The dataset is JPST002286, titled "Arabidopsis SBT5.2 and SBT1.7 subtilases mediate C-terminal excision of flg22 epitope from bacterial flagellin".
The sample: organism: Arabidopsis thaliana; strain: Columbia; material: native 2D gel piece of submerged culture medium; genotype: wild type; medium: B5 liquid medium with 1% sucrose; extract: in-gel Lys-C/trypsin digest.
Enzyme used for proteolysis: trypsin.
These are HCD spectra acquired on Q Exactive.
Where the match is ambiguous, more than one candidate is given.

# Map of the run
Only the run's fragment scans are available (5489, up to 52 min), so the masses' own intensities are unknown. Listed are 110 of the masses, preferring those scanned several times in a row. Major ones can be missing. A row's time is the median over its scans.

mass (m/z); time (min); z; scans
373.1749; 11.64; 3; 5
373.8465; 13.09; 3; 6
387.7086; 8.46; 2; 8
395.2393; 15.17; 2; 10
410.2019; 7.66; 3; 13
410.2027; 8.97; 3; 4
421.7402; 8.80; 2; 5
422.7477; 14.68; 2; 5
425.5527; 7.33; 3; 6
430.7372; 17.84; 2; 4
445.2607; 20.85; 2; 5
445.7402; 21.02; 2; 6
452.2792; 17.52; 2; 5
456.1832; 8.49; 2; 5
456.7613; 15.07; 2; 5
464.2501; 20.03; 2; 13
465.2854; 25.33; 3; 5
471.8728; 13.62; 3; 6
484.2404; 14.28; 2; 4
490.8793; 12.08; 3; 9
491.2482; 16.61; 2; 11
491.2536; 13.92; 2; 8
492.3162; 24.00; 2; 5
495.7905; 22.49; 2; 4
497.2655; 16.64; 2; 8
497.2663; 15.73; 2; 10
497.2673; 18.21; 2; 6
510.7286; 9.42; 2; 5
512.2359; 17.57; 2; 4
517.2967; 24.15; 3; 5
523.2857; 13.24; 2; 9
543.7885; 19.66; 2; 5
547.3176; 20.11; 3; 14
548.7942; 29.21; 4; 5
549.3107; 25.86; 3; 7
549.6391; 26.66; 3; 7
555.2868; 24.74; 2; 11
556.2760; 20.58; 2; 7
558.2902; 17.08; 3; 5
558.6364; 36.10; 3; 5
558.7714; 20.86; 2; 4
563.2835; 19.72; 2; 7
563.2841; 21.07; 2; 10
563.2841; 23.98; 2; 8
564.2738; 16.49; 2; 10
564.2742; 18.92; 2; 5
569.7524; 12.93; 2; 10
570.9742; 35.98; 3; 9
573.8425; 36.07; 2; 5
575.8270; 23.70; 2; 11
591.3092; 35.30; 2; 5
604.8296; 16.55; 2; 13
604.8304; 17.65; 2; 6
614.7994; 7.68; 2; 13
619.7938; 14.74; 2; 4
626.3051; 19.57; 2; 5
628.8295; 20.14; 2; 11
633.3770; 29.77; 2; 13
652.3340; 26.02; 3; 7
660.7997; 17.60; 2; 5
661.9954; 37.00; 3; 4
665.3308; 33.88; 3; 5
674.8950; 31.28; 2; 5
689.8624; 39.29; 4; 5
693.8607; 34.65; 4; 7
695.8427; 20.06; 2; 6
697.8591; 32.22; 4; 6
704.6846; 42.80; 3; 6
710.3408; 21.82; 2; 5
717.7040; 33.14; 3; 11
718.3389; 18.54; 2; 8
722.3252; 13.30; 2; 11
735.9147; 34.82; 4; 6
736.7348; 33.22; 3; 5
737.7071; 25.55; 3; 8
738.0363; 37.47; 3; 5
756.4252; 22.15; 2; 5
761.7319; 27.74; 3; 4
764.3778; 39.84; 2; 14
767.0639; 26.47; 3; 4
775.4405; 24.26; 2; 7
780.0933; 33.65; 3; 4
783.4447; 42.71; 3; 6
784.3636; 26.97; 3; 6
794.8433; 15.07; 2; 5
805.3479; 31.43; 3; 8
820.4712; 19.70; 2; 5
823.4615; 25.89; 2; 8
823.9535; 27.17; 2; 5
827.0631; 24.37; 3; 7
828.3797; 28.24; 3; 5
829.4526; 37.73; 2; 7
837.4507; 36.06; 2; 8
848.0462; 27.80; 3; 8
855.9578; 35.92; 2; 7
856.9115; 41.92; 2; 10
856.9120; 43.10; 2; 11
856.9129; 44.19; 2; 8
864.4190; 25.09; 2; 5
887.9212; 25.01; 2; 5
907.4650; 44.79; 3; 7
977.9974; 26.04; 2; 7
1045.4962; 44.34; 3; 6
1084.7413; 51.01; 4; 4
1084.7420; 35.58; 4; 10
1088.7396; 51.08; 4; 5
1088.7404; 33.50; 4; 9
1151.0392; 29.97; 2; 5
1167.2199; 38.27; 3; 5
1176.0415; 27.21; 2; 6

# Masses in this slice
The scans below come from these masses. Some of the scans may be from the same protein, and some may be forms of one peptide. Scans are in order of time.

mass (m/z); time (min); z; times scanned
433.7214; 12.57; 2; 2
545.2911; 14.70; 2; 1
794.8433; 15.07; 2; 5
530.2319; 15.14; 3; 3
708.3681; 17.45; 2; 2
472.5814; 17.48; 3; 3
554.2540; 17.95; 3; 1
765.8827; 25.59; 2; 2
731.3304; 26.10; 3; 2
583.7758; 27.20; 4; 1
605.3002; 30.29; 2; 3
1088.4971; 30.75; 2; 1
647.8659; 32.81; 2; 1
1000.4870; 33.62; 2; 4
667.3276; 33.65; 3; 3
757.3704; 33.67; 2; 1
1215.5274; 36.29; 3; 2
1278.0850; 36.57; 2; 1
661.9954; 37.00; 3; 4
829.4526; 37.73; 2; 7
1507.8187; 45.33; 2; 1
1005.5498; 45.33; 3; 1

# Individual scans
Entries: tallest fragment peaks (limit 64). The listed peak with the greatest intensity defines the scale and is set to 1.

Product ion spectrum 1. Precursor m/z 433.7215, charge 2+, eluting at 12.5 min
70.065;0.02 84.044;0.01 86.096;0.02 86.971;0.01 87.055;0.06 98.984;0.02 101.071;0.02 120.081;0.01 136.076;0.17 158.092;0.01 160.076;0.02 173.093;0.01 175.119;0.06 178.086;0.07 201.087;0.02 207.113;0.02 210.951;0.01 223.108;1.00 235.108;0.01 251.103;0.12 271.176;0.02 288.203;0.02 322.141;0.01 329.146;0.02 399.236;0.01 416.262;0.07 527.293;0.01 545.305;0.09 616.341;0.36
Match: SYAEQLR
Estimated confidence: very high
Assigned peaks: E-H2O immonium at 84.044 | L/I immonium at 86.096 | Q immonium at 101.071 | Y immonium at 136.076 | y1-NH3+ at 158.092 | internal-AE-CO at 173.093 | y1+ at 175.119 | internal-AE at 201.087 | internal-YA-CO at 207.113 | a2+ at 223.108 | internal-YA at 235.108 | b2+ at 251.103 | y2-NH3+ at 271.176 | y2+ at 288.203 | b3+ at 322.141 | internal-AEQ at 329.146 | y3-NH3+ at 399.236 | y3+ at 416.262 | y4-H2O+ at 527.293 | y4+ at 545.305 | y5+ at 616.341

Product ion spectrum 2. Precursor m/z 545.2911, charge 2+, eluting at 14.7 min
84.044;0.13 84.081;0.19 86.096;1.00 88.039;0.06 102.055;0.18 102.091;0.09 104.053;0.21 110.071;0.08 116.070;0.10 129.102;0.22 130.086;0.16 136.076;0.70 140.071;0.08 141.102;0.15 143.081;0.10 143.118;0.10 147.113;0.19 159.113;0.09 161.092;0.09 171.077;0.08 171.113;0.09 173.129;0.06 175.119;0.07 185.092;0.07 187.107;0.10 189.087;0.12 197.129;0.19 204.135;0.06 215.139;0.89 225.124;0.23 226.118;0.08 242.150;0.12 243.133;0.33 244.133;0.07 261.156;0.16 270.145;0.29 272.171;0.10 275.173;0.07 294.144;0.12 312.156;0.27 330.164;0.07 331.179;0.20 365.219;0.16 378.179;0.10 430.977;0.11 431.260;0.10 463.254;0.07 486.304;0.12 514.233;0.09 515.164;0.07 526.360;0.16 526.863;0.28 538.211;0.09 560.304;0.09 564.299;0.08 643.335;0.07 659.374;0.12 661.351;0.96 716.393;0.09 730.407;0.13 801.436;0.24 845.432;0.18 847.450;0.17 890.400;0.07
Match: ELSVPTSTAGK
Estimated confidence: very high
Assigned peaks: E-H2O immonium at 84.044 | K-NH3 immonium at 84.081 | L/I immonium at 86.096 | a1+ at 102.055 | y1-H2O+ at 129.102 | y1-NH3+ at 130.086 | y1+ at 147.113 | internal-TS-CO at 161.092 | internal-TS-H2O at 171.077 | y2-NH3+ at 187.107 | internal-TS at 189.087 | internal-VP at 197.129 | y2+ at 204.135 | a2+ at 215.139 | b2-H2O+ at 225.124 | b2+ at 243.133 | y3+ at 275.173 | b3-H2O+ at 312.156 | b3+ at 330.164 | y7++ at 331.179 | y5+ at 463.254 | y6+ at 564.299 | y7-H2O+ at 643.335 | y7+ at 661.351 | y9+ at 847.450

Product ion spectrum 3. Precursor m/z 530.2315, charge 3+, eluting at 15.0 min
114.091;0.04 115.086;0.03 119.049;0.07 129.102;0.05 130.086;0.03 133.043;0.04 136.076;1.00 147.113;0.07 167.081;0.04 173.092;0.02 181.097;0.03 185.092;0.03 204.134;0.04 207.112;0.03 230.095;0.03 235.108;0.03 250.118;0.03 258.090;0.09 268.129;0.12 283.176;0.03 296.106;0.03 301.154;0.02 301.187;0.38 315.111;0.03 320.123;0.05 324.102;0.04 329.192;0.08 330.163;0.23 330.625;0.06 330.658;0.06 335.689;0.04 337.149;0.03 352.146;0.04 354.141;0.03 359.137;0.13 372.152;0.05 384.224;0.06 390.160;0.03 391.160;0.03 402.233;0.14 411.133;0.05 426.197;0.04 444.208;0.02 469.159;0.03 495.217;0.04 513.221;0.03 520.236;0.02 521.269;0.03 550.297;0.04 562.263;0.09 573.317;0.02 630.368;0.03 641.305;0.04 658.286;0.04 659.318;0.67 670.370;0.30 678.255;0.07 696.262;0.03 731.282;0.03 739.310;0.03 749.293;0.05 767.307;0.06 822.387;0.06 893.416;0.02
Match: YC[+57.0215]SPSTAYPC[+57.0215]TPGK
Estimated confidence: very high
Assigned peaks: y1-H2O+ at 129.102 | y1-NH3+ at 130.086 | C(cam) immonium at 133.043 | Y immonium at 136.076 | y1+ at 147.113 | internal-SP-H2O at 167.081 | internal-TA at 173.092 | internal-SP at 185.092 | y2+ at 204.134 | internal-AY-CO at 207.112 | internal-PC[+57.0215]-CO at 230.095 | internal-AY at 235.108 | internal-PC[+57.0215] at 258.090 | y3-H2O+ at 283.176 | a2+ at 296.106 | y3+ at 301.187 | b2+ at 324.102 | y6++ at 330.163 | internal-PC[+57.0215]T at 359.137 | y4-H2O+ at 384.224 | y4+ at 402.233 | b3+ at 411.133 | internal-PSTAY at 520.236 | y5+ at 562.263 | y6-H2O+ at 641.305 | y6+ at 659.318 | b6-H2O+ at 678.255 | b6+ at 696.262 | a7+ at 739.310 | b7-H2O+ at 749.293 | b7+ at 767.307 | y7+ at 822.387 | y8+ at 893.416

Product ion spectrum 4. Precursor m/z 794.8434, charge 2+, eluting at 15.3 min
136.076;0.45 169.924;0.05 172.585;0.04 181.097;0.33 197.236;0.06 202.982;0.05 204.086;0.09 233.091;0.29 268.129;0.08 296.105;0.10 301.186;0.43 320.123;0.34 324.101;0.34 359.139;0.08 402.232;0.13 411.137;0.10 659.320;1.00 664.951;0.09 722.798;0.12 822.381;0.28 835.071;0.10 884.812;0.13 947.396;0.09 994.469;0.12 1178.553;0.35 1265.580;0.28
The same neutral mass as scan 3, in a different charge state and at about the same time. Shared peaks include scan 3's b2+, b3+, y3+, y4+, y6+ and y7+.
Match: YC[+57.0215]SPSTAYPC[+57.0215]TPGK
Estimated confidence: very high
Assigned peaks: Y immonium at 136.076 | a2+ at 296.105 | y3+ at 301.186 | b2+ at 324.101 | internal-PC[+57.0215]T at 359.139 | y4+ at 402.232 | b3+ at 411.137 | y6+ at 659.320 | y7+ at 822.381 | y9+ at 994.469 | y11+ at 1178.553 | y12+ at 1265.580

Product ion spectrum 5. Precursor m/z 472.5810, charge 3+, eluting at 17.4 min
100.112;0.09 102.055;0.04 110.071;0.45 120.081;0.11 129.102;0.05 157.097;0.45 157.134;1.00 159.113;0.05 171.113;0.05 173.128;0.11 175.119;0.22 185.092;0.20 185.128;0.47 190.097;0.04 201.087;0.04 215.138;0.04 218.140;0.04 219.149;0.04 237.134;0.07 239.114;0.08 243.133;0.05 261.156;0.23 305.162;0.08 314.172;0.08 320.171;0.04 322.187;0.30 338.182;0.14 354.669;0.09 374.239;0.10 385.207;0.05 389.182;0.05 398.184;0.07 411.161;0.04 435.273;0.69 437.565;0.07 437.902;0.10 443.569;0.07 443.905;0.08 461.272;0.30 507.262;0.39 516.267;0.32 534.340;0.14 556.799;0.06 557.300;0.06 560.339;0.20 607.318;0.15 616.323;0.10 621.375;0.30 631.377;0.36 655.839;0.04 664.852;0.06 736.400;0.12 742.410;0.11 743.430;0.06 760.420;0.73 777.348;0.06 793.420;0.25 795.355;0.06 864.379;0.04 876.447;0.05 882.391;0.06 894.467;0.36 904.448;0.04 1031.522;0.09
Match: SPTVHTGDSVIFR
Estimated confidence: very high
Assigned peaks: H immonium at 110.071 | F immonium at 120.081 | a2+ at 157.097 | y1+ at 175.119 | b2+ at 185.092 | y3++ at 218.140 | internal-VH at 237.134 | internal-HT at 239.114 | y2-NH3+ at 305.162 | internal-TVH-H2O at 320.171 | y2+ at 322.187 | internal-TVH at 338.182 | b4+ at 385.207 | b8-H2O++ at 389.182 | b8++ at 398.184 | internal-HTGD at 411.161 | y3+ at 435.273 | y12+++ at 443.569 | y12+++ isotope at 443.905 | y9-H2O++ at 507.262 | y9++ at 516.267 | y4+ at 534.340 | y10-H2O++ at 556.799 | y10-H2O++ isotope at 557.300 | y11-H2O++ at 607.318 | y11++ at 616.323 | y5+ at 621.375 | y12-H2O++ at 655.839 | y12++ at 664.852 | y6+ at 736.400 | b8-H2O+ at 777.348 | y7+ at 793.420 | b8+ at 795.355 | b9-H2O+ at 864.379 | y8-H2O+ at 876.447 | b9+ at 882.391 | y8+ at 894.467 | y9+ at 1031.522
Likely also present: ALEAVSLGGK/2 at m/z 472.77, with b2+ at 185.128 | y3+ at 261.156 | b3+ at 314.172 | y4+ at 374.239 | y5+ at 461.272 | y6+ at 560.339 | y7+ at 631.377 | y8+ at 760.420

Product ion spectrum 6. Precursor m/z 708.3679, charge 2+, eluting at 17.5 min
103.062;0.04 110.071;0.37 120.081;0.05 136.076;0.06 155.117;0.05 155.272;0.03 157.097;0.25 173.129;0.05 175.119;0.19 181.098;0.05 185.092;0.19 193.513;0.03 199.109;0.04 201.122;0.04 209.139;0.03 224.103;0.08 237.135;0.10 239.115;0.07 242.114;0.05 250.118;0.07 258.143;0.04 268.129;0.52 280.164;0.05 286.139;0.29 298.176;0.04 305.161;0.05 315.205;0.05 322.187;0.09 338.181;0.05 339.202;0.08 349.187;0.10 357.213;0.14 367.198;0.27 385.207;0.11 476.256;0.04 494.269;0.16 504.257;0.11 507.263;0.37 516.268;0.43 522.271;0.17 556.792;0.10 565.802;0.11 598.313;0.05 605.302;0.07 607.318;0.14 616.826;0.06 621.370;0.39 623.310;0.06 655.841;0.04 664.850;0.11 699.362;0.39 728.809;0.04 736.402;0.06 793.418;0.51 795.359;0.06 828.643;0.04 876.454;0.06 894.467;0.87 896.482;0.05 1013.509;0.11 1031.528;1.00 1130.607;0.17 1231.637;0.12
Same neutral mass as scan 5, at another charge and at about the same time. The peaks in common include scan 5's y2+, y5+, y6+, y7+, y8+, y9+, y9++ and y12++.
Match: SPTVHTGDSVIFR
Estimated confidence: very high
Assigned peaks: H immonium at 110.071 | F immonium at 120.081 | a2+ at 157.097 | internal-TV-CO at 173.129 | y1+ at 175.119 | internal-PT-H2O at 181.098 | b2+ at 185.092 | internal-PT at 199.109 | internal-TV at 201.122 | internal-VH-CO at 209.139 | internal-VH at 237.135 | internal-HT at 239.115 | a3+ at 258.143 | b3-H2O+ at 268.129 | internal-PTV-H2O at 280.164 | b3+ at 286.139 | internal-PTV at 298.176 | y2-NH3+ at 305.161 | y2+ at 322.187 | internal-TVH at 338.181 | a4+ at 357.213 | b4-H2O+ at 367.198 | b4+ at 385.207 | a5+ at 494.269 | b5-H2O+ at 504.257 | y9-H2O++ at 507.263 | y9++ at 516.268 | b5+ at 522.271 | y10-H2O++ at 556.792 | y10++ at 565.802 | b6-H2O+ at 605.302 | y11-H2O++ at 607.318 | y5+ at 621.370 | b6+ at 623.310 | y12-H2O++ at 655.841 | y12++ at 664.850 | precursor-H2O++ at 699.362 | y6+ at 736.402 | y7+ at 793.418 | b8+ at 795.359 | y8-H2O+ at 876.454 | y8+ at 894.467 | y9-H2O+ at 1013.509 | y9+ at 1031.528 | y10+ at 1130.607 | y11+ at 1231.637

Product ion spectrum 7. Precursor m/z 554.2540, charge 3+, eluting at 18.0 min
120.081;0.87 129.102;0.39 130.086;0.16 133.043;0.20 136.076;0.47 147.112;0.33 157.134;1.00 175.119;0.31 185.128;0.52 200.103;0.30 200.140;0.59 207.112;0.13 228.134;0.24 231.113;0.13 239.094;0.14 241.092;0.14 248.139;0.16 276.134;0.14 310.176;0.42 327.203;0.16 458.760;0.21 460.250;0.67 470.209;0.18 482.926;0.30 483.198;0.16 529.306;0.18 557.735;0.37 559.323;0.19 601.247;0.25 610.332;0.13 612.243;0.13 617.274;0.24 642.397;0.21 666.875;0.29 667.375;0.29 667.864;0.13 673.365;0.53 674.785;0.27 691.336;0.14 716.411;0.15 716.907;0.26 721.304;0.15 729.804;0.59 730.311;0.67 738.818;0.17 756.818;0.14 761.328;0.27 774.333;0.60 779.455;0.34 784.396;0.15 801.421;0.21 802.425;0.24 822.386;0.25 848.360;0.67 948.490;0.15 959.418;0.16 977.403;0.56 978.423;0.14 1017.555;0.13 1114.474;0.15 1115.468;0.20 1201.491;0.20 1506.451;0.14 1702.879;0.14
Match: LAQFSHESGSFC[+57.0215]YK
Estimated confidence: very high
Assigned peaks: F immonium at 120.081 | y1-H2O+ at 129.102 | y1-NH3+ at 130.086 | C(cam) immonium at 133.043 | Y immonium at 136.076 | y1+ at 147.112 | a2+ at 157.134 | b2+ at 185.128 | internal-AQ at 200.103 | internal-QF-CO at 248.139 | internal-QF at 276.134 | y2+ at 310.176 | b4+ at 460.250 | y3+ at 470.209 | y9++ at 557.735 | y10++ at 601.247 | y4+ at 617.274 | y11++ at 674.785 | y12-H2O++ at 729.804 | y12-H2O++ isotope at 730.311 | y12++ at 738.818 | y6+ at 761.328 | y13++ at 774.333 | y7+ at 848.360 | y8+ at 977.403 | y10+ at 1201.491

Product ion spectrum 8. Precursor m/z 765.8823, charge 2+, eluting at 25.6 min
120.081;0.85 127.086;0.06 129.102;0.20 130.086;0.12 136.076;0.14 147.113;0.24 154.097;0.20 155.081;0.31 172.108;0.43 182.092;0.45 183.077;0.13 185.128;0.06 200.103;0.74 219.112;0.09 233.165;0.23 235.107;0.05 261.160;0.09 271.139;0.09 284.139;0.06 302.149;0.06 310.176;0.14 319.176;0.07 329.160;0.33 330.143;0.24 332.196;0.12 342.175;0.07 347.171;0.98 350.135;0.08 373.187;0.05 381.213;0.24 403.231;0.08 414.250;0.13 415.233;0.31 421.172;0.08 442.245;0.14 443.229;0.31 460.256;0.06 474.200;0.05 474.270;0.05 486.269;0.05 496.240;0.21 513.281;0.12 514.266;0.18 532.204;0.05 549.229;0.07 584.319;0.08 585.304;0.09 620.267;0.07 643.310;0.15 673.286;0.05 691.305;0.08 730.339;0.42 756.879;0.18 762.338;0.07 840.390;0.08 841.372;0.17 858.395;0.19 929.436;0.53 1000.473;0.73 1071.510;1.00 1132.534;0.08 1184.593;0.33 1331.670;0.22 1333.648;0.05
Match: QAFIAAAQSFDAYK
Estimated confidence: very high
Assigned peaks: F immonium at 120.081 | y1-H2O+ at 129.102 | y1-NH3+ at 130.086 | Y immonium at 136.076 | y1+ at 147.113 | a2+ at 172.108 | b2-H2O+ at 182.092 | b2-NH3+ at 183.077 | internal-IA at 185.128 | b2+ at 200.103 | internal-AF at 219.112 | internal-FI-CO at 233.165 | internal-SF at 235.107 | internal-FI at 261.160 | internal-AAQ at 271.139 | y2+ at 310.176 | a3+ at 319.176 | b3-H2O+ at 329.160 | b3-NH3+ at 330.143 | internal-AFI at 332.196 | internal-AAAQ at 342.175 | b3+ at 347.171 | internal-SFD at 350.135 | y3+ at 381.213 | internal-AFIA at 403.231 | internal-SFDA at 421.172 | b4-H2O+ at 442.245 | b4-NH3+ at 443.229 | b4+ at 460.256 | y4+ at 496.240 | b5-H2O+ at 513.281 | b5-NH3+ at 514.266 | b6-H2O+ at 584.319 | b6-NH3+ at 585.304 | y5+ at 643.310 | y6+ at 730.339 | precursor-H2O++ at 756.879 | y7-H2O+ at 840.390 | y7-NH3+ at 841.372 | y7+ at 858.395 | y8+ at 929.436 | y9+ at 1000.473 | y10+ at 1071.510 | b11-H2O+ at 1132.534 | y11+ at 1184.593 | y12+ at 1331.670

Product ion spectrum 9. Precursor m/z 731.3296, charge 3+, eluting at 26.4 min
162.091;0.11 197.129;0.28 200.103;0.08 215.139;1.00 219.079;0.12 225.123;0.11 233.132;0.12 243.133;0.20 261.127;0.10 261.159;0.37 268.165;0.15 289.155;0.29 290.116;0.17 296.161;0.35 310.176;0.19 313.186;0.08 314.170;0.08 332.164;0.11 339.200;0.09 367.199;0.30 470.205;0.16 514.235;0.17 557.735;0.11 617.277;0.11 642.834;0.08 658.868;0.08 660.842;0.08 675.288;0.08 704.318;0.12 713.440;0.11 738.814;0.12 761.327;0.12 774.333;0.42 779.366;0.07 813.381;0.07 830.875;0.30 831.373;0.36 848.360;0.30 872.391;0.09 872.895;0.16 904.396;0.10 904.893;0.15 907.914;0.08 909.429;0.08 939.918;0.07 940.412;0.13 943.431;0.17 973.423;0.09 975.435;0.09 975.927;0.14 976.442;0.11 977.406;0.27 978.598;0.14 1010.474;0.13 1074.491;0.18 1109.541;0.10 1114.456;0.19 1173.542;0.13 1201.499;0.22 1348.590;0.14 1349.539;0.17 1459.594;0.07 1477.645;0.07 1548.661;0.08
Relative to scan 7, the neutral mass is about 531.23 Da heavier. Recurring here: scan 7's y4+, y6+, y7+, y8+, y9++, y10+, y12++ and y13++.
Match: EIAAM[+15.9949]LAQFSHESGSFC[+57.0215]YK
Estimated confidence: very high
Assigned peaks: internal-AQ at 200.103 | a2+ at 215.139 | internal-AM[+15.9949] at 219.079 | b2-H2O+ at 225.123 | internal-M[+15.9949]L-CO at 233.132 | b2+ at 243.133 | internal-M[+15.9949]L at 261.127 | internal-AAM[+15.9949] at 290.116 | b3-H2O+ at 296.161 | y2+ at 310.176 | internal-LAQ at 313.186 | b3+ at 314.170 | internal-AM[+15.9949]L at 332.164 | b4-H2O+ at 367.199 | y3+ at 470.205 | b5-H2O+ at 514.235 | y9++ at 557.735 | y4+ at 617.277 | y5+ at 704.318 | y12++ at 738.814 | y6+ at 761.327 | y13++ at 774.333 | b15-H2O++ at 779.366 | y14++ at 830.875 | y14++ isotope at 831.373 | y7+ at 848.360 | y15-CH4SO++ at 872.391 | y15-CH4SO++ isotope at 872.895 | y15++ at 904.396 | y15++ isotope at 904.893 | y16-CH4SO++ at 907.914 | y16++ at 939.918 | y16++ isotope at 940.412 | y17-CH4SO++ at 943.431 | y17++ at 975.435 | y8+ at 977.406 | y9+ at 1114.456 | y10+ at 1201.499 | y12-NH3+ at 1459.594

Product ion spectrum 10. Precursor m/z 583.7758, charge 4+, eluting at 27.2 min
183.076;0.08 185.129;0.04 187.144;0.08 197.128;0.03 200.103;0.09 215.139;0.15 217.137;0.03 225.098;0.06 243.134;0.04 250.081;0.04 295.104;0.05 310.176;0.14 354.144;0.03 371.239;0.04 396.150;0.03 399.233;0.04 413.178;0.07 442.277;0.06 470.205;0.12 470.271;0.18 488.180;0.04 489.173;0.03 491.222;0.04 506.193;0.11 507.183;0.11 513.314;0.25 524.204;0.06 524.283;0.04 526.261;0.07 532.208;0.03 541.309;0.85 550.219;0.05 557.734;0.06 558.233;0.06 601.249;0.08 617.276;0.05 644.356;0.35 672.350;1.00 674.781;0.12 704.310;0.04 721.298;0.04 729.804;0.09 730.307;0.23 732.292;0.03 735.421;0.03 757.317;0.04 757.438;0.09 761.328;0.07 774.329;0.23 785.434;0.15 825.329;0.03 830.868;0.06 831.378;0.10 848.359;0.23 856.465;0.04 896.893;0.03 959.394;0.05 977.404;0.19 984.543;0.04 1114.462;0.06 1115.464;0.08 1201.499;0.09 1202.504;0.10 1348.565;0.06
Against scan 7, the neutral mass is about 671.33 Da heavier. Recurring here: that scan's y6+, y7+, y8+, y9++, y10+, y10++, y11++ and y13++. Moved by the same mass: that scan's b2+ to 856.465 (b8+ here).
Match: REIAAMLAQFSHESGSFC[+57.0215]YK
Estimated confidence: very high
Assigned peaks: internal-IA at 185.129 | internal-AQ at 200.103 | internal-EI-CO at 215.139 | internal-SH at 225.098 | internal-EI at 243.134 | y2+ at 310.176 | a3+ at 371.239 | b3+ at 399.233 | a4+ at 442.277 | y3+ at 470.205 | b4+ at 470.271 | a5+ at 513.314 | b5-NH3+ at 524.283 | b5+ at 541.309 | y9++ at 557.734 | y9++ isotope at 558.233 | y10++ at 601.249 | y4+ at 617.276 | a6+ at 644.356 | b6+ at 672.350 | y11++ at 674.781 | y5+ at 704.310 | y12-H2O++ at 729.804 | y12-NH3++ at 730.307 | a7+ at 757.438 | y6+ at 761.328 | y13++ at 774.329 | b7+ at 785.434 | y14++ at 830.868 | y7+ at 848.359 | b8+ at 856.465 | y8-H2O+ at 959.394 | y8+ at 977.404 | y9+ at 1114.462 | y9+ isotope at 1115.464 | y10+ at 1201.499 | y10+ isotope at 1202.504 | y11+ at 1348.565

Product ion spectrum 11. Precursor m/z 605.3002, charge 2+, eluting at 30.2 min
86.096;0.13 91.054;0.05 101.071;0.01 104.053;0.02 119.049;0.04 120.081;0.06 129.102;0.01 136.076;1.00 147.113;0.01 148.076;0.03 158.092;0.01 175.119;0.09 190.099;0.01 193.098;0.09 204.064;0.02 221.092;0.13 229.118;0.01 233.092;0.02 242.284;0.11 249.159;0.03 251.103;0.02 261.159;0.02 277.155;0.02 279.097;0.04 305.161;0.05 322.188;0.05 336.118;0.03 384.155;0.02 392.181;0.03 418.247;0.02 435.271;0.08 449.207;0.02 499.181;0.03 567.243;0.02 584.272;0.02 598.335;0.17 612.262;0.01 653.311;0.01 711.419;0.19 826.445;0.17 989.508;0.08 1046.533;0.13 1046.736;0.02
Match: YGYDLYIFR
Estimated confidence: very high
Assigned peaks: L/I immonium at 86.096 | F immonium at 120.081 | Y immonium at 136.076 | y1-NH3+ at 158.092 | y1+ at 175.119 | a2+ at 193.098 | b2+ at 221.092 | internal-DL at 229.118 | internal-LY-CO at 249.159 | internal-YD-CO at 251.103 | internal-IF at 261.159 | internal-LY at 277.155 | internal-YD at 279.097 | y2-NH3+ at 305.161 | y2+ at 322.188 | internal-GYD at 336.118 | b3+ at 384.155 | internal-YDL at 392.181 | y3-NH3+ at 418.247 | y3+ at 435.271 | b4+ at 499.181 | a5+ at 584.272 | y4+ at 598.335 | b5+ at 612.262 | y5+ at 711.419 | y6+ at 826.445 | y7+ at 989.508 | y8+ at 1046.533

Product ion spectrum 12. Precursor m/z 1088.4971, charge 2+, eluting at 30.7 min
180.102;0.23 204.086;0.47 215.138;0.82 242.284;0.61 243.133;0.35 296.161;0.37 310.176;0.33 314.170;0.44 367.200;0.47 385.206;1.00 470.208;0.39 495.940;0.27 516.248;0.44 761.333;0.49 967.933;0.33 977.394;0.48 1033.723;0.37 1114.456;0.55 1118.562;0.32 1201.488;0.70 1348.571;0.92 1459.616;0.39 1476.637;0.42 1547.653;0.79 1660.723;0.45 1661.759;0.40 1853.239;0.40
Compared with scan 9, the neutral mass is about 15.99 Da lighter. Recurring here: scan 9's b2+, b3+, y2+, y3+, y6+, y8+, y9+ and y10+.
Match: EIAAMLAQFSHESGSFC[+57.0215]YK
Estimated confidence: very high
Assigned peaks: a2+ at 215.138 | b2+ at 243.133 | b3-H2O+ at 296.161 | y2+ at 310.176 | b3+ at 314.170 | b4-H2O+ at 367.200 | b4+ at 385.206 | y3+ at 470.208 | b5+ at 516.248 | y6+ at 761.333 | y8+ at 977.394 | y9+ at 1114.456 | y10+ at 1201.488 | y11+ at 1348.571 | y12-NH3+ at 1459.616 | y12+ at 1476.637 | y13+ at 1547.653 | y14+ at 1660.723

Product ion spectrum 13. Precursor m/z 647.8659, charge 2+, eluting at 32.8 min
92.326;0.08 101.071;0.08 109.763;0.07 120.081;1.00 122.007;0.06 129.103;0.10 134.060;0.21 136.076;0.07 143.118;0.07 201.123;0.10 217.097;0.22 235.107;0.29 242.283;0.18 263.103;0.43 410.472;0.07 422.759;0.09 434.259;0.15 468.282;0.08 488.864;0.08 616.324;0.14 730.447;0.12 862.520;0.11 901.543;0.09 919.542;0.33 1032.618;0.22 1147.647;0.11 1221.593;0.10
Match: FDLGTLTLSSLK
Estimated confidence: high
Assigned peaks: F immonium at 120.081 | y1-H2O+ at 129.103 | internal-LS at 201.123 | a2+ at 235.107 | b2+ at 263.103 | y8-H2O++ at 422.759 | y4+ at 434.259 | y8+ at 862.520 | y9-H2O+ at 901.543 | y9+ at 919.542 | y10+ at 1032.618 | y11+ at 1147.647

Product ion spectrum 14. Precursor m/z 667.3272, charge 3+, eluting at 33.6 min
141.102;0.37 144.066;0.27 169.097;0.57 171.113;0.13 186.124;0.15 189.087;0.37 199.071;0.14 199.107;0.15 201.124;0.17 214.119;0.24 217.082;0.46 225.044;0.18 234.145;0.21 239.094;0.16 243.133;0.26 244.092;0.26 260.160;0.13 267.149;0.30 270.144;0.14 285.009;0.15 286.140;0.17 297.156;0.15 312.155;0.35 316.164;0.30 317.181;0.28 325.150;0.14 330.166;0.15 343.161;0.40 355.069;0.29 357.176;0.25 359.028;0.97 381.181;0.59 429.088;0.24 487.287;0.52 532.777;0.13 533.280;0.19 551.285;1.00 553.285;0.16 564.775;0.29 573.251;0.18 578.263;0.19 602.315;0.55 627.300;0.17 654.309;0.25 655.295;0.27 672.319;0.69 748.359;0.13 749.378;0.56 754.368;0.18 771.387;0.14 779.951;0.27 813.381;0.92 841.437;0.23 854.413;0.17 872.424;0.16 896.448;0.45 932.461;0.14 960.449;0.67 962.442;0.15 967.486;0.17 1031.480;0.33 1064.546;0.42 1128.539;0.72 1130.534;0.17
Match: DTIENVVTPAFFDGIM[+15.9949]SK
Estimated confidence: very high
Assigned peaks: internal-PA-CO at 141.102 | internal-PA at 169.097 | internal-GI at 171.113 | internal-NV-CO at 186.124 | a2+ at 189.087 | b2-H2O+ at 199.071 | internal-TP at 199.107 | internal-VT at 201.124 | internal-NV at 214.119 | b2+ at 217.082 | y2+ at 234.145 | internal-IE at 243.133 | internal-EN at 244.092 | internal-TPA at 270.144 | internal-DGI at 286.140 | b3-H2O+ at 312.155 | internal-PAF at 316.164 | y3-CH4SO+ at 317.181 | y6-NH3++ at 325.150 | b3+ at 330.166 | internal-ENV at 343.161 | internal-IEN at 357.176 | y3+ at 381.181 | y5-CH4SO+ at 487.287 | y10-CH4SO++ at 532.777 | y5-H2O+ at 533.280 | y5+ at 551.285 | y10++ at 564.775 | b5+ at 573.251 | internal-PAFFD at 578.263 | y6-CH4SO+ at 602.315 | b6-H2O+ at 654.309 | b6-NH3+ at 655.295 | b6+ at 672.319 | y7-CH4SO+ at 749.378 | b7-NH3+ at 754.368 | b7+ at 771.387 | y7+ at 813.381 | y8-CH4SO+ at 896.448 | y8+ at 960.449 | y9-CH4SO+ at 967.486 | y9+ at 1031.480 | y10-CH4SO+ at 1064.546 | y10+ at 1128.539

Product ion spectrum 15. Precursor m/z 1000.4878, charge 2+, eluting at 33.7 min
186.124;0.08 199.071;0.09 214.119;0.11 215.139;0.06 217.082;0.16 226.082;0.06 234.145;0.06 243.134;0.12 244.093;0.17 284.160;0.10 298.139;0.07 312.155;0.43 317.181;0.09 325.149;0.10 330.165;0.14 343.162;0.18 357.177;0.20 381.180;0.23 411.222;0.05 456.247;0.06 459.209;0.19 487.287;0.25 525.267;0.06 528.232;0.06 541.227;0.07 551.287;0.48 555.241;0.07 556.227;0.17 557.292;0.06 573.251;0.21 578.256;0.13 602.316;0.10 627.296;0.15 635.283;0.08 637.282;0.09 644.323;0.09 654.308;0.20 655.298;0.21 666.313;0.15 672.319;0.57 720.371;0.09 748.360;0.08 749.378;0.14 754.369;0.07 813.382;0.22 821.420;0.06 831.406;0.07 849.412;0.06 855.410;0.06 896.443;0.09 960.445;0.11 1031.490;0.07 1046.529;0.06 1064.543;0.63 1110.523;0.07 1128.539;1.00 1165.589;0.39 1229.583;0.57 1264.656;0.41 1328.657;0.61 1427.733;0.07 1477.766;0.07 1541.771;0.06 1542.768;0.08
Same neutral mass as scan 14, at another charge and at about the same time. The peaks in common include scan 14's b6+, y2+, y3+, y5+, y7+, y8+, y9+ and y10+.
Match: DTIENVVTPAFFDGIM[+15.9949]SK
Estimated confidence: very high
Assigned peaks: internal-NV-CO at 186.124 | b2-H2O+ at 199.071 | internal-NV at 214.119 | internal-TI at 215.139 | b2+ at 217.082 | internal-EN-H2O at 226.082 | y2+ at 234.145 | internal-IE at 243.134 | internal-EN at 244.093 | b3-H2O+ at 312.155 | y3-CH4SO+ at 317.181 | internal-ENV-H2O at 325.149 | b3+ at 330.165 | internal-ENV at 343.162 | internal-IEN at 357.177 | y3+ at 381.180 | internal-IENV at 456.247 | b4+ at 459.209 | y5-CH4SO+ at 487.287 | y5+ at 551.287 | b5-H2O+ at 555.241 | b5-NH3+ at 556.227 | b5+ at 573.251 | y6-CH4SO+ at 602.316 | internal-PAFFDG at 635.283 | a6+ at 644.323 | b6-H2O+ at 654.308 | b6-NH3+ at 655.298 | y6+ at 666.313 | b6+ at 672.319 | y7-CH4SO+ at 749.378 | b7-NH3+ at 754.369 | y7+ at 813.382 | b8-NH3+ at 855.410 | y8+ at 960.445 | y9+ at 1031.490 | y10-CH4SO+ at 1064.543 | y10-H2O+ at 1110.523 | y10+ at 1128.539 | y11-CH4SO+ at 1165.589 | y11+ at 1229.583 | y12-CH4SO+ at 1264.656 | y12+ at 1328.657 | y13+ at 1427.733 | y14-CH4SO+ at 1477.766 | y14+ at 1541.771 | y14+ isotope at 1542.768

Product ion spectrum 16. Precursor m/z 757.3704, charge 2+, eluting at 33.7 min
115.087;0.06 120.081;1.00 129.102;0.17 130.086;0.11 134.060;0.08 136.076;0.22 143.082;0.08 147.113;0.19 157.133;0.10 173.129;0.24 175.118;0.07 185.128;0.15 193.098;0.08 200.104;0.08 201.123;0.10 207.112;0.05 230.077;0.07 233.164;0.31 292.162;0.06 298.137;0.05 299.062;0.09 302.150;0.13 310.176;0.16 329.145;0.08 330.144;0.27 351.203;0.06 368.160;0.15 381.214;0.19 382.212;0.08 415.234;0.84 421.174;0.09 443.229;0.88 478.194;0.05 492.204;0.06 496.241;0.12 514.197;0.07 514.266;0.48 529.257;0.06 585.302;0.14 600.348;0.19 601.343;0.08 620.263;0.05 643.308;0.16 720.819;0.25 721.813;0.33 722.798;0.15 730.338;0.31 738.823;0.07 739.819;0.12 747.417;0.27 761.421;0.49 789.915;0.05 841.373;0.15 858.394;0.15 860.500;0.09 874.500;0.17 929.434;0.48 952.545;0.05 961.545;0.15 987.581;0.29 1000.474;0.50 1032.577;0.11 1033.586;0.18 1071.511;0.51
Against scan 8, this peptide measures about 17.02 Da lighter. Recurring here: that scan's y3+, y4+, y5+, y6+, y7+, y8+, y9+ and y10+. Moved by the same mass: scan 8's b3+ to 330.144, b4+ to 443.229.
Match: [-17.0265]-QAFIAAAQSFDAYK
Estimated confidence: very high
Assigned peaks: internal-AA-CO at 115.087 | F immonium at 120.081 | y1-H2O+ at 129.102 | y1-NH3+ at 130.086 | Y immonium at 136.076 | internal-AA at 143.082 | y1+ at 147.113 | internal-IA-CO at 157.133 | internal-IA at 185.128 | internal-AQ at 200.104 | a3+ at 302.150 | y2+ at 310.176 | b3+ at 330.144 | y3+ at 381.214 | a4+ at 415.234 | internal-SFDA at 421.174 | b4+ at 443.229 | internal-QSFD at 478.194 | y4+ at 496.241 | b5+ at 514.266 | b6+ at 585.302 | y5+ at 643.308 | y6+ at 730.338 | y7-NH3+ at 841.373 | y7+ at 858.394 | y8+ at 929.434 | y9+ at 1000.474 | y10+ at 1071.511

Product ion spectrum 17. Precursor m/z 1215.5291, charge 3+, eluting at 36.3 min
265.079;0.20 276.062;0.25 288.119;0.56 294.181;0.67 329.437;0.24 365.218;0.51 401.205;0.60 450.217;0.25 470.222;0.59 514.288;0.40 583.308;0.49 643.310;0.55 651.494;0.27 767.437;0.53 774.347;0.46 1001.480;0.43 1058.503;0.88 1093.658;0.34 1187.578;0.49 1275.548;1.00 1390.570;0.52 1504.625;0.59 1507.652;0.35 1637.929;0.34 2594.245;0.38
Match: TGELISLSEQELVDC[+57.0215]DTSYNDGC[+57.0215]GGGLMDYAFK
Estimated confidence: high
Assigned peaks: b3+ at 288.119 | y2+ at 294.181 | y3+ at 365.218 | b4+ at 401.205 | b5+ at 514.288 | b6-H2O+ at 583.308 | y5+ at 643.310 | y6+ at 774.347 | y9+ at 1001.480 | y10+ at 1058.503 | b11+ at 1187.578 | y12+ at 1275.548 | y13+ at 1390.570 | y14+ at 1504.625

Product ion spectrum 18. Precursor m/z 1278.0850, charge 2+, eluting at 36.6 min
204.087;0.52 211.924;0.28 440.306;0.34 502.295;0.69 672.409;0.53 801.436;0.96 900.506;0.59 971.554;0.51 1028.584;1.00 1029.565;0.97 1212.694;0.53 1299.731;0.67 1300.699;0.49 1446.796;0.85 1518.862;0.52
Match: DQGSC[+57.0215]GSC[+57.0215]WAFSAIGAVEGINQIK
Estimated confidence: high
Assigned peaks: y4+ at 502.295 | y6+ at 672.409 | y7+ at 801.436 | y8+ at 900.506 | y9+ at 971.554 | y10+ at 1028.584 | y12+ at 1212.694 | y13+ at 1299.731 | y14+ at 1446.796

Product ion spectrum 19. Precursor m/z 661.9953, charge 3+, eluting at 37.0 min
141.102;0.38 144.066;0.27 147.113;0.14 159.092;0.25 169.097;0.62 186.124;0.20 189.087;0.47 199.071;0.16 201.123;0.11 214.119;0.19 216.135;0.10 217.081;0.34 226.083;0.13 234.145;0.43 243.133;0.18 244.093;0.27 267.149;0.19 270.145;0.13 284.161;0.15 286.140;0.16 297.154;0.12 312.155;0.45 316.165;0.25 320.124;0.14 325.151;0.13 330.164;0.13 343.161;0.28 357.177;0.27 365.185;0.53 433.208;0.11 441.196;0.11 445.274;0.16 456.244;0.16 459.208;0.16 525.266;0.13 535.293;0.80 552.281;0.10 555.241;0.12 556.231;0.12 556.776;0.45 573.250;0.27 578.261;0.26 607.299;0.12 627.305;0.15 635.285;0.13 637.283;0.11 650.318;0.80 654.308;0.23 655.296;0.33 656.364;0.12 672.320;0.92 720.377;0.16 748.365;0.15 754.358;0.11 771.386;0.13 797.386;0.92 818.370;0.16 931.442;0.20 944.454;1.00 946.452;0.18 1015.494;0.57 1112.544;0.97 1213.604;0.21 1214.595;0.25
Against scan 14, this peptide measures about 16.00 Da lighter. Shared peaks include scan 14's b2+, b3+, b5+, b6+, b7+ and y2+. Shifted by that mass: scan 14's y3+ to 365.185, y5+ to 535.293, y7+ to 797.386, y8+ to 944.454, y9+ to 1015.494.
Match: DTIENVVTPAFFDGIMSK
Estimated confidence: very high
Assigned peaks: internal-PA-CO at 141.102 | y1+ at 147.113 | internal-PA at 169.097 | internal-NV-CO at 186.124 | a2+ at 189.087 | b2-H2O+ at 199.071 | internal-VT at 201.123 | internal-NV at 214.119 | y2-H2O+ at 216.135 | b2+ at 217.081 | internal-EN-H2O at 226.083 | y2+ at 234.145 | internal-IE at 243.133 | internal-EN at 244.093 | internal-TPA at 270.145 | internal-DGI at 286.140 | b3-H2O+ at 312.155 | internal-PAF at 316.165 | internal-FDG at 320.124 | internal-ENV-H2O at 325.151 | b3+ at 330.164 | internal-ENV at 343.161 | internal-IEN at 357.177 | y3+ at 365.185 | internal-FDGI at 433.208 | b4-H2O+ at 441.196 | internal-IENV at 456.244 | b4+ at 459.208 | y5+ at 535.293 | b5-H2O+ at 555.241 | y10++ at 556.776 | b5+ at 573.250 | internal-PAFFD at 578.261 | y11++ at 607.299 | internal-PAFFDG at 635.285 | y6+ at 650.318 | b6-H2O+ at 654.308 | b6-NH3+ at 655.296 | b6+ at 672.320 | b7-NH3+ at 754.358 | b7+ at 771.386 | y7+ at 797.386 | y8+ at 944.454 | y9+ at 1015.494 | y10+ at 1112.544

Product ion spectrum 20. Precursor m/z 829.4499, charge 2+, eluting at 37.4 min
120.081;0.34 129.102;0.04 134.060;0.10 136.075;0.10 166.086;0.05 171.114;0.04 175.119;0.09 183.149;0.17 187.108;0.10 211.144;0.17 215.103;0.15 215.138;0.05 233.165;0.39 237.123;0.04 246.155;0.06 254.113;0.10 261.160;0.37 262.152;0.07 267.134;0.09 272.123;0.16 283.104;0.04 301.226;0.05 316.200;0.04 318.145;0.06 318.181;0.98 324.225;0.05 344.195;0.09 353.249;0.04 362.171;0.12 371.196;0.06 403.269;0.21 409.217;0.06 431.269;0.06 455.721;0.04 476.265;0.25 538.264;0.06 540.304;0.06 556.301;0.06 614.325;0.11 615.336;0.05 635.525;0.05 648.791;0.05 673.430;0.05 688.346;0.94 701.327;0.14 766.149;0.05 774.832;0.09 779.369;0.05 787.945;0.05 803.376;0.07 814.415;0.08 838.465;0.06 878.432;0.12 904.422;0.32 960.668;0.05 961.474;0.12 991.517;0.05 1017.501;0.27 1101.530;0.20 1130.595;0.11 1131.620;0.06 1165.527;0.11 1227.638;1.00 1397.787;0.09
Match: FLGLPLLTDPDMVAR
Estimated confidence: very high
Assigned peaks: F immonium at 120.081 | internal-LG at 171.114 | y1+ at 175.119 | internal-LP-CO at 183.149 | internal-LP at 211.144 | internal-LT at 215.138 | a2+ at 233.165 | y2+ at 246.155 | b2+ at 261.160 | b3+ at 318.181 | a4+ at 403.269 | b4+ at 431.269 | y4+ at 476.265 | internal-PLLTD at 540.304 | y11++ at 614.325 | y6+ at 688.346 | y7+ at 803.376 | y8+ at 904.422 | y9+ at 1017.501 | y10+ at 1130.595 | y11+ at 1227.638

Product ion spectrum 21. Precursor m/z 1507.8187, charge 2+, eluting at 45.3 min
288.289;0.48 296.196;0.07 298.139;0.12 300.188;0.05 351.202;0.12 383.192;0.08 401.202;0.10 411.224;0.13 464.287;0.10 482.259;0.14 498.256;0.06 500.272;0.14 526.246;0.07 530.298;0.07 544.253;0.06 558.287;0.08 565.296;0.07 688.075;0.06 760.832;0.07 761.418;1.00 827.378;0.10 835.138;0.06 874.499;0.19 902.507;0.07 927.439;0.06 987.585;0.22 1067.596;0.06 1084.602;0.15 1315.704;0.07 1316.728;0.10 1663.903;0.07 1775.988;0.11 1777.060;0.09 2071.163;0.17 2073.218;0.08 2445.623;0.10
Match: LADTVVDETPVVIFTVDNVLLPAELFGK
Estimated confidence: high
Assigned peaks: internal-PVV at 296.196 | internal-PAE at 298.139 | internal-TVV at 300.188 | y3+ at 351.202 | b4-H2O+ at 383.192 | b4+ at 401.202 | internal-LPAE at 411.224 | y4+ at 464.287 | b5-H2O+ at 482.259 | b5+ at 500.272 | internal-PAELF at 558.287 | y7+ at 761.418 | y8+ at 874.499 | y9+ at 987.585 | y16+ at 1775.988 | y19+ at 2071.163

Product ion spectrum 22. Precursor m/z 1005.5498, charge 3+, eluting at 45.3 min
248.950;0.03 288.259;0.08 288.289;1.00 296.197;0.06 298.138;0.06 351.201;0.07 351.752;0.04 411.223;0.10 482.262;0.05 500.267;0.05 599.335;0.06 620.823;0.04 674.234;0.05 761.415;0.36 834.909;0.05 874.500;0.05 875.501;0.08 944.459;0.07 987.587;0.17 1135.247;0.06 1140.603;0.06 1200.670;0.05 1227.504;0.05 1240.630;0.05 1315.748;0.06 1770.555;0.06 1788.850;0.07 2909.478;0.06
Same neutral mass as scan 21, at another charge and at about the same time. The peaks in common include that scan's b5+, y3+, y7+, y8+ and y9+.
Match: LADTVVDETPVVIFTVDNVLLPAELFGK
Estimated confidence: high
Assigned peaks: internal-PVV at 296.197 | internal-PAE at 298.138 | y3+ at 351.201 | internal-LPAE at 411.223 | b5-H2O+ at 482.262 | b5+ at 500.267 | b6+ at 599.335 | y7+ at 761.415 | y8+ at 874.500 | b9+ at 944.459 | y9+ at 987.587

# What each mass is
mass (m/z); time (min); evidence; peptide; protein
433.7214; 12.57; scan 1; SYAEQLR; At2g14610
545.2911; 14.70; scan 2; ELSVPTSTAGK; LECRK82
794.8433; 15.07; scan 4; YC[+57.0215]SPSTAYPC[+57.0215]TPGK; At2g43620
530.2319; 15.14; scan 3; YC[+57.0215]SPSTAYPC[+57.0215]TPGK; At2g43620
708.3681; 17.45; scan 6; SPTVHTGDSVIFR; hypothetical protein (A0A7G2DWB4)
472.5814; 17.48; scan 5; SPTVHTGDSVIFR; hypothetical protein (A0A7G2DWB4)
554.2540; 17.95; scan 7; LAQFSHESGSFC[+57.0215]YK; At2g43620 (or a close relative)
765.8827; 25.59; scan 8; QAFIAAAQSFDAYK; At2g43620
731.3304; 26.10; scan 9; EIAAM[+15.9949]LAQFSHESGSFC[+57.0215]YK; At2g43620 (or a close relative)
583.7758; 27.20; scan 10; REIAAMLAQFSHESGSFC[+57.0215]YK; At2g43620 (or a close relative)
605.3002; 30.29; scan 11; YGYDLYIFR; hypothetical protein (A0A7G2DWB4)
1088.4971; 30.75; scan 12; EIAAMLAQFSHESGSFC[+57.0215]YK; At2g43620 (or a close relative)
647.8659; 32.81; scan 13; FDLGTLTLSSLK; LECRK82
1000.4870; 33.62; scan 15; DTIENVVTPAFFDGIM[+15.9949]SK; At2g43620
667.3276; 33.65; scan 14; DTIENVVTPAFFDGIM[+15.9949]SK; At2g43620
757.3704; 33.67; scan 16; [-17.0265]-QAFIAAAQSFDAYK; At2g43620
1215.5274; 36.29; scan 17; TGELISLSEQELVDC[+57.0215]DTSYNDGC[+57.0215]GGGLMDYAFK; RD21C
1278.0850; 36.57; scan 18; DQGSC[+57.0215]GSC[+57.0215]WAFSAIGAVEGINQIK; RD21C
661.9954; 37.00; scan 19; DTIENVVTPAFFDGIMSK; At2g43620
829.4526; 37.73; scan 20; FLGLPLLTDPDMVAR; At2g43620
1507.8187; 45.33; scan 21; LADTVVDETPVVIFTVDNVLLPAELFGK; FLA10
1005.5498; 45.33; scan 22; LADTVVDETPVVIFTVDNVLLPAELFGK; FLA10

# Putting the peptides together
- Scans 2 and 13: 2 peptides of L-type lectin-domain containing receptor kinase VIII.2 (LECRK82, Q9LYX1, Arabidopsis thaliana). These scans cover residues 37-48 and 65-75 of its 711 residues.
- Scans 3, 4, 7, 8, 9, 10, 12, 14, 15, 16, 19 and 20: 7 peptides of Endochitinase At2g43620 (At2g43620, O22841, Arabidopsis thaliana). These scans cover residues 88-105, 119-132, 138-157, 165-178 and 200-214 of its 283 residues. 3 of the peptides could also come from a close relative.
- Scans 5, 6 and 11: 2 peptides of hypothetical protein (At1g21090, A0A7G2DWB4, Arabidopsis thaliana). These scans cover residues 42-54 and 57-65 of its 242 residues.
- Scans 17 and 18: 2 peptides of Probable cysteine protease RD21C (RD21C, Q9LT78, Arabidopsis thaliana). These scans cover residues 146-202 of its 452 residues.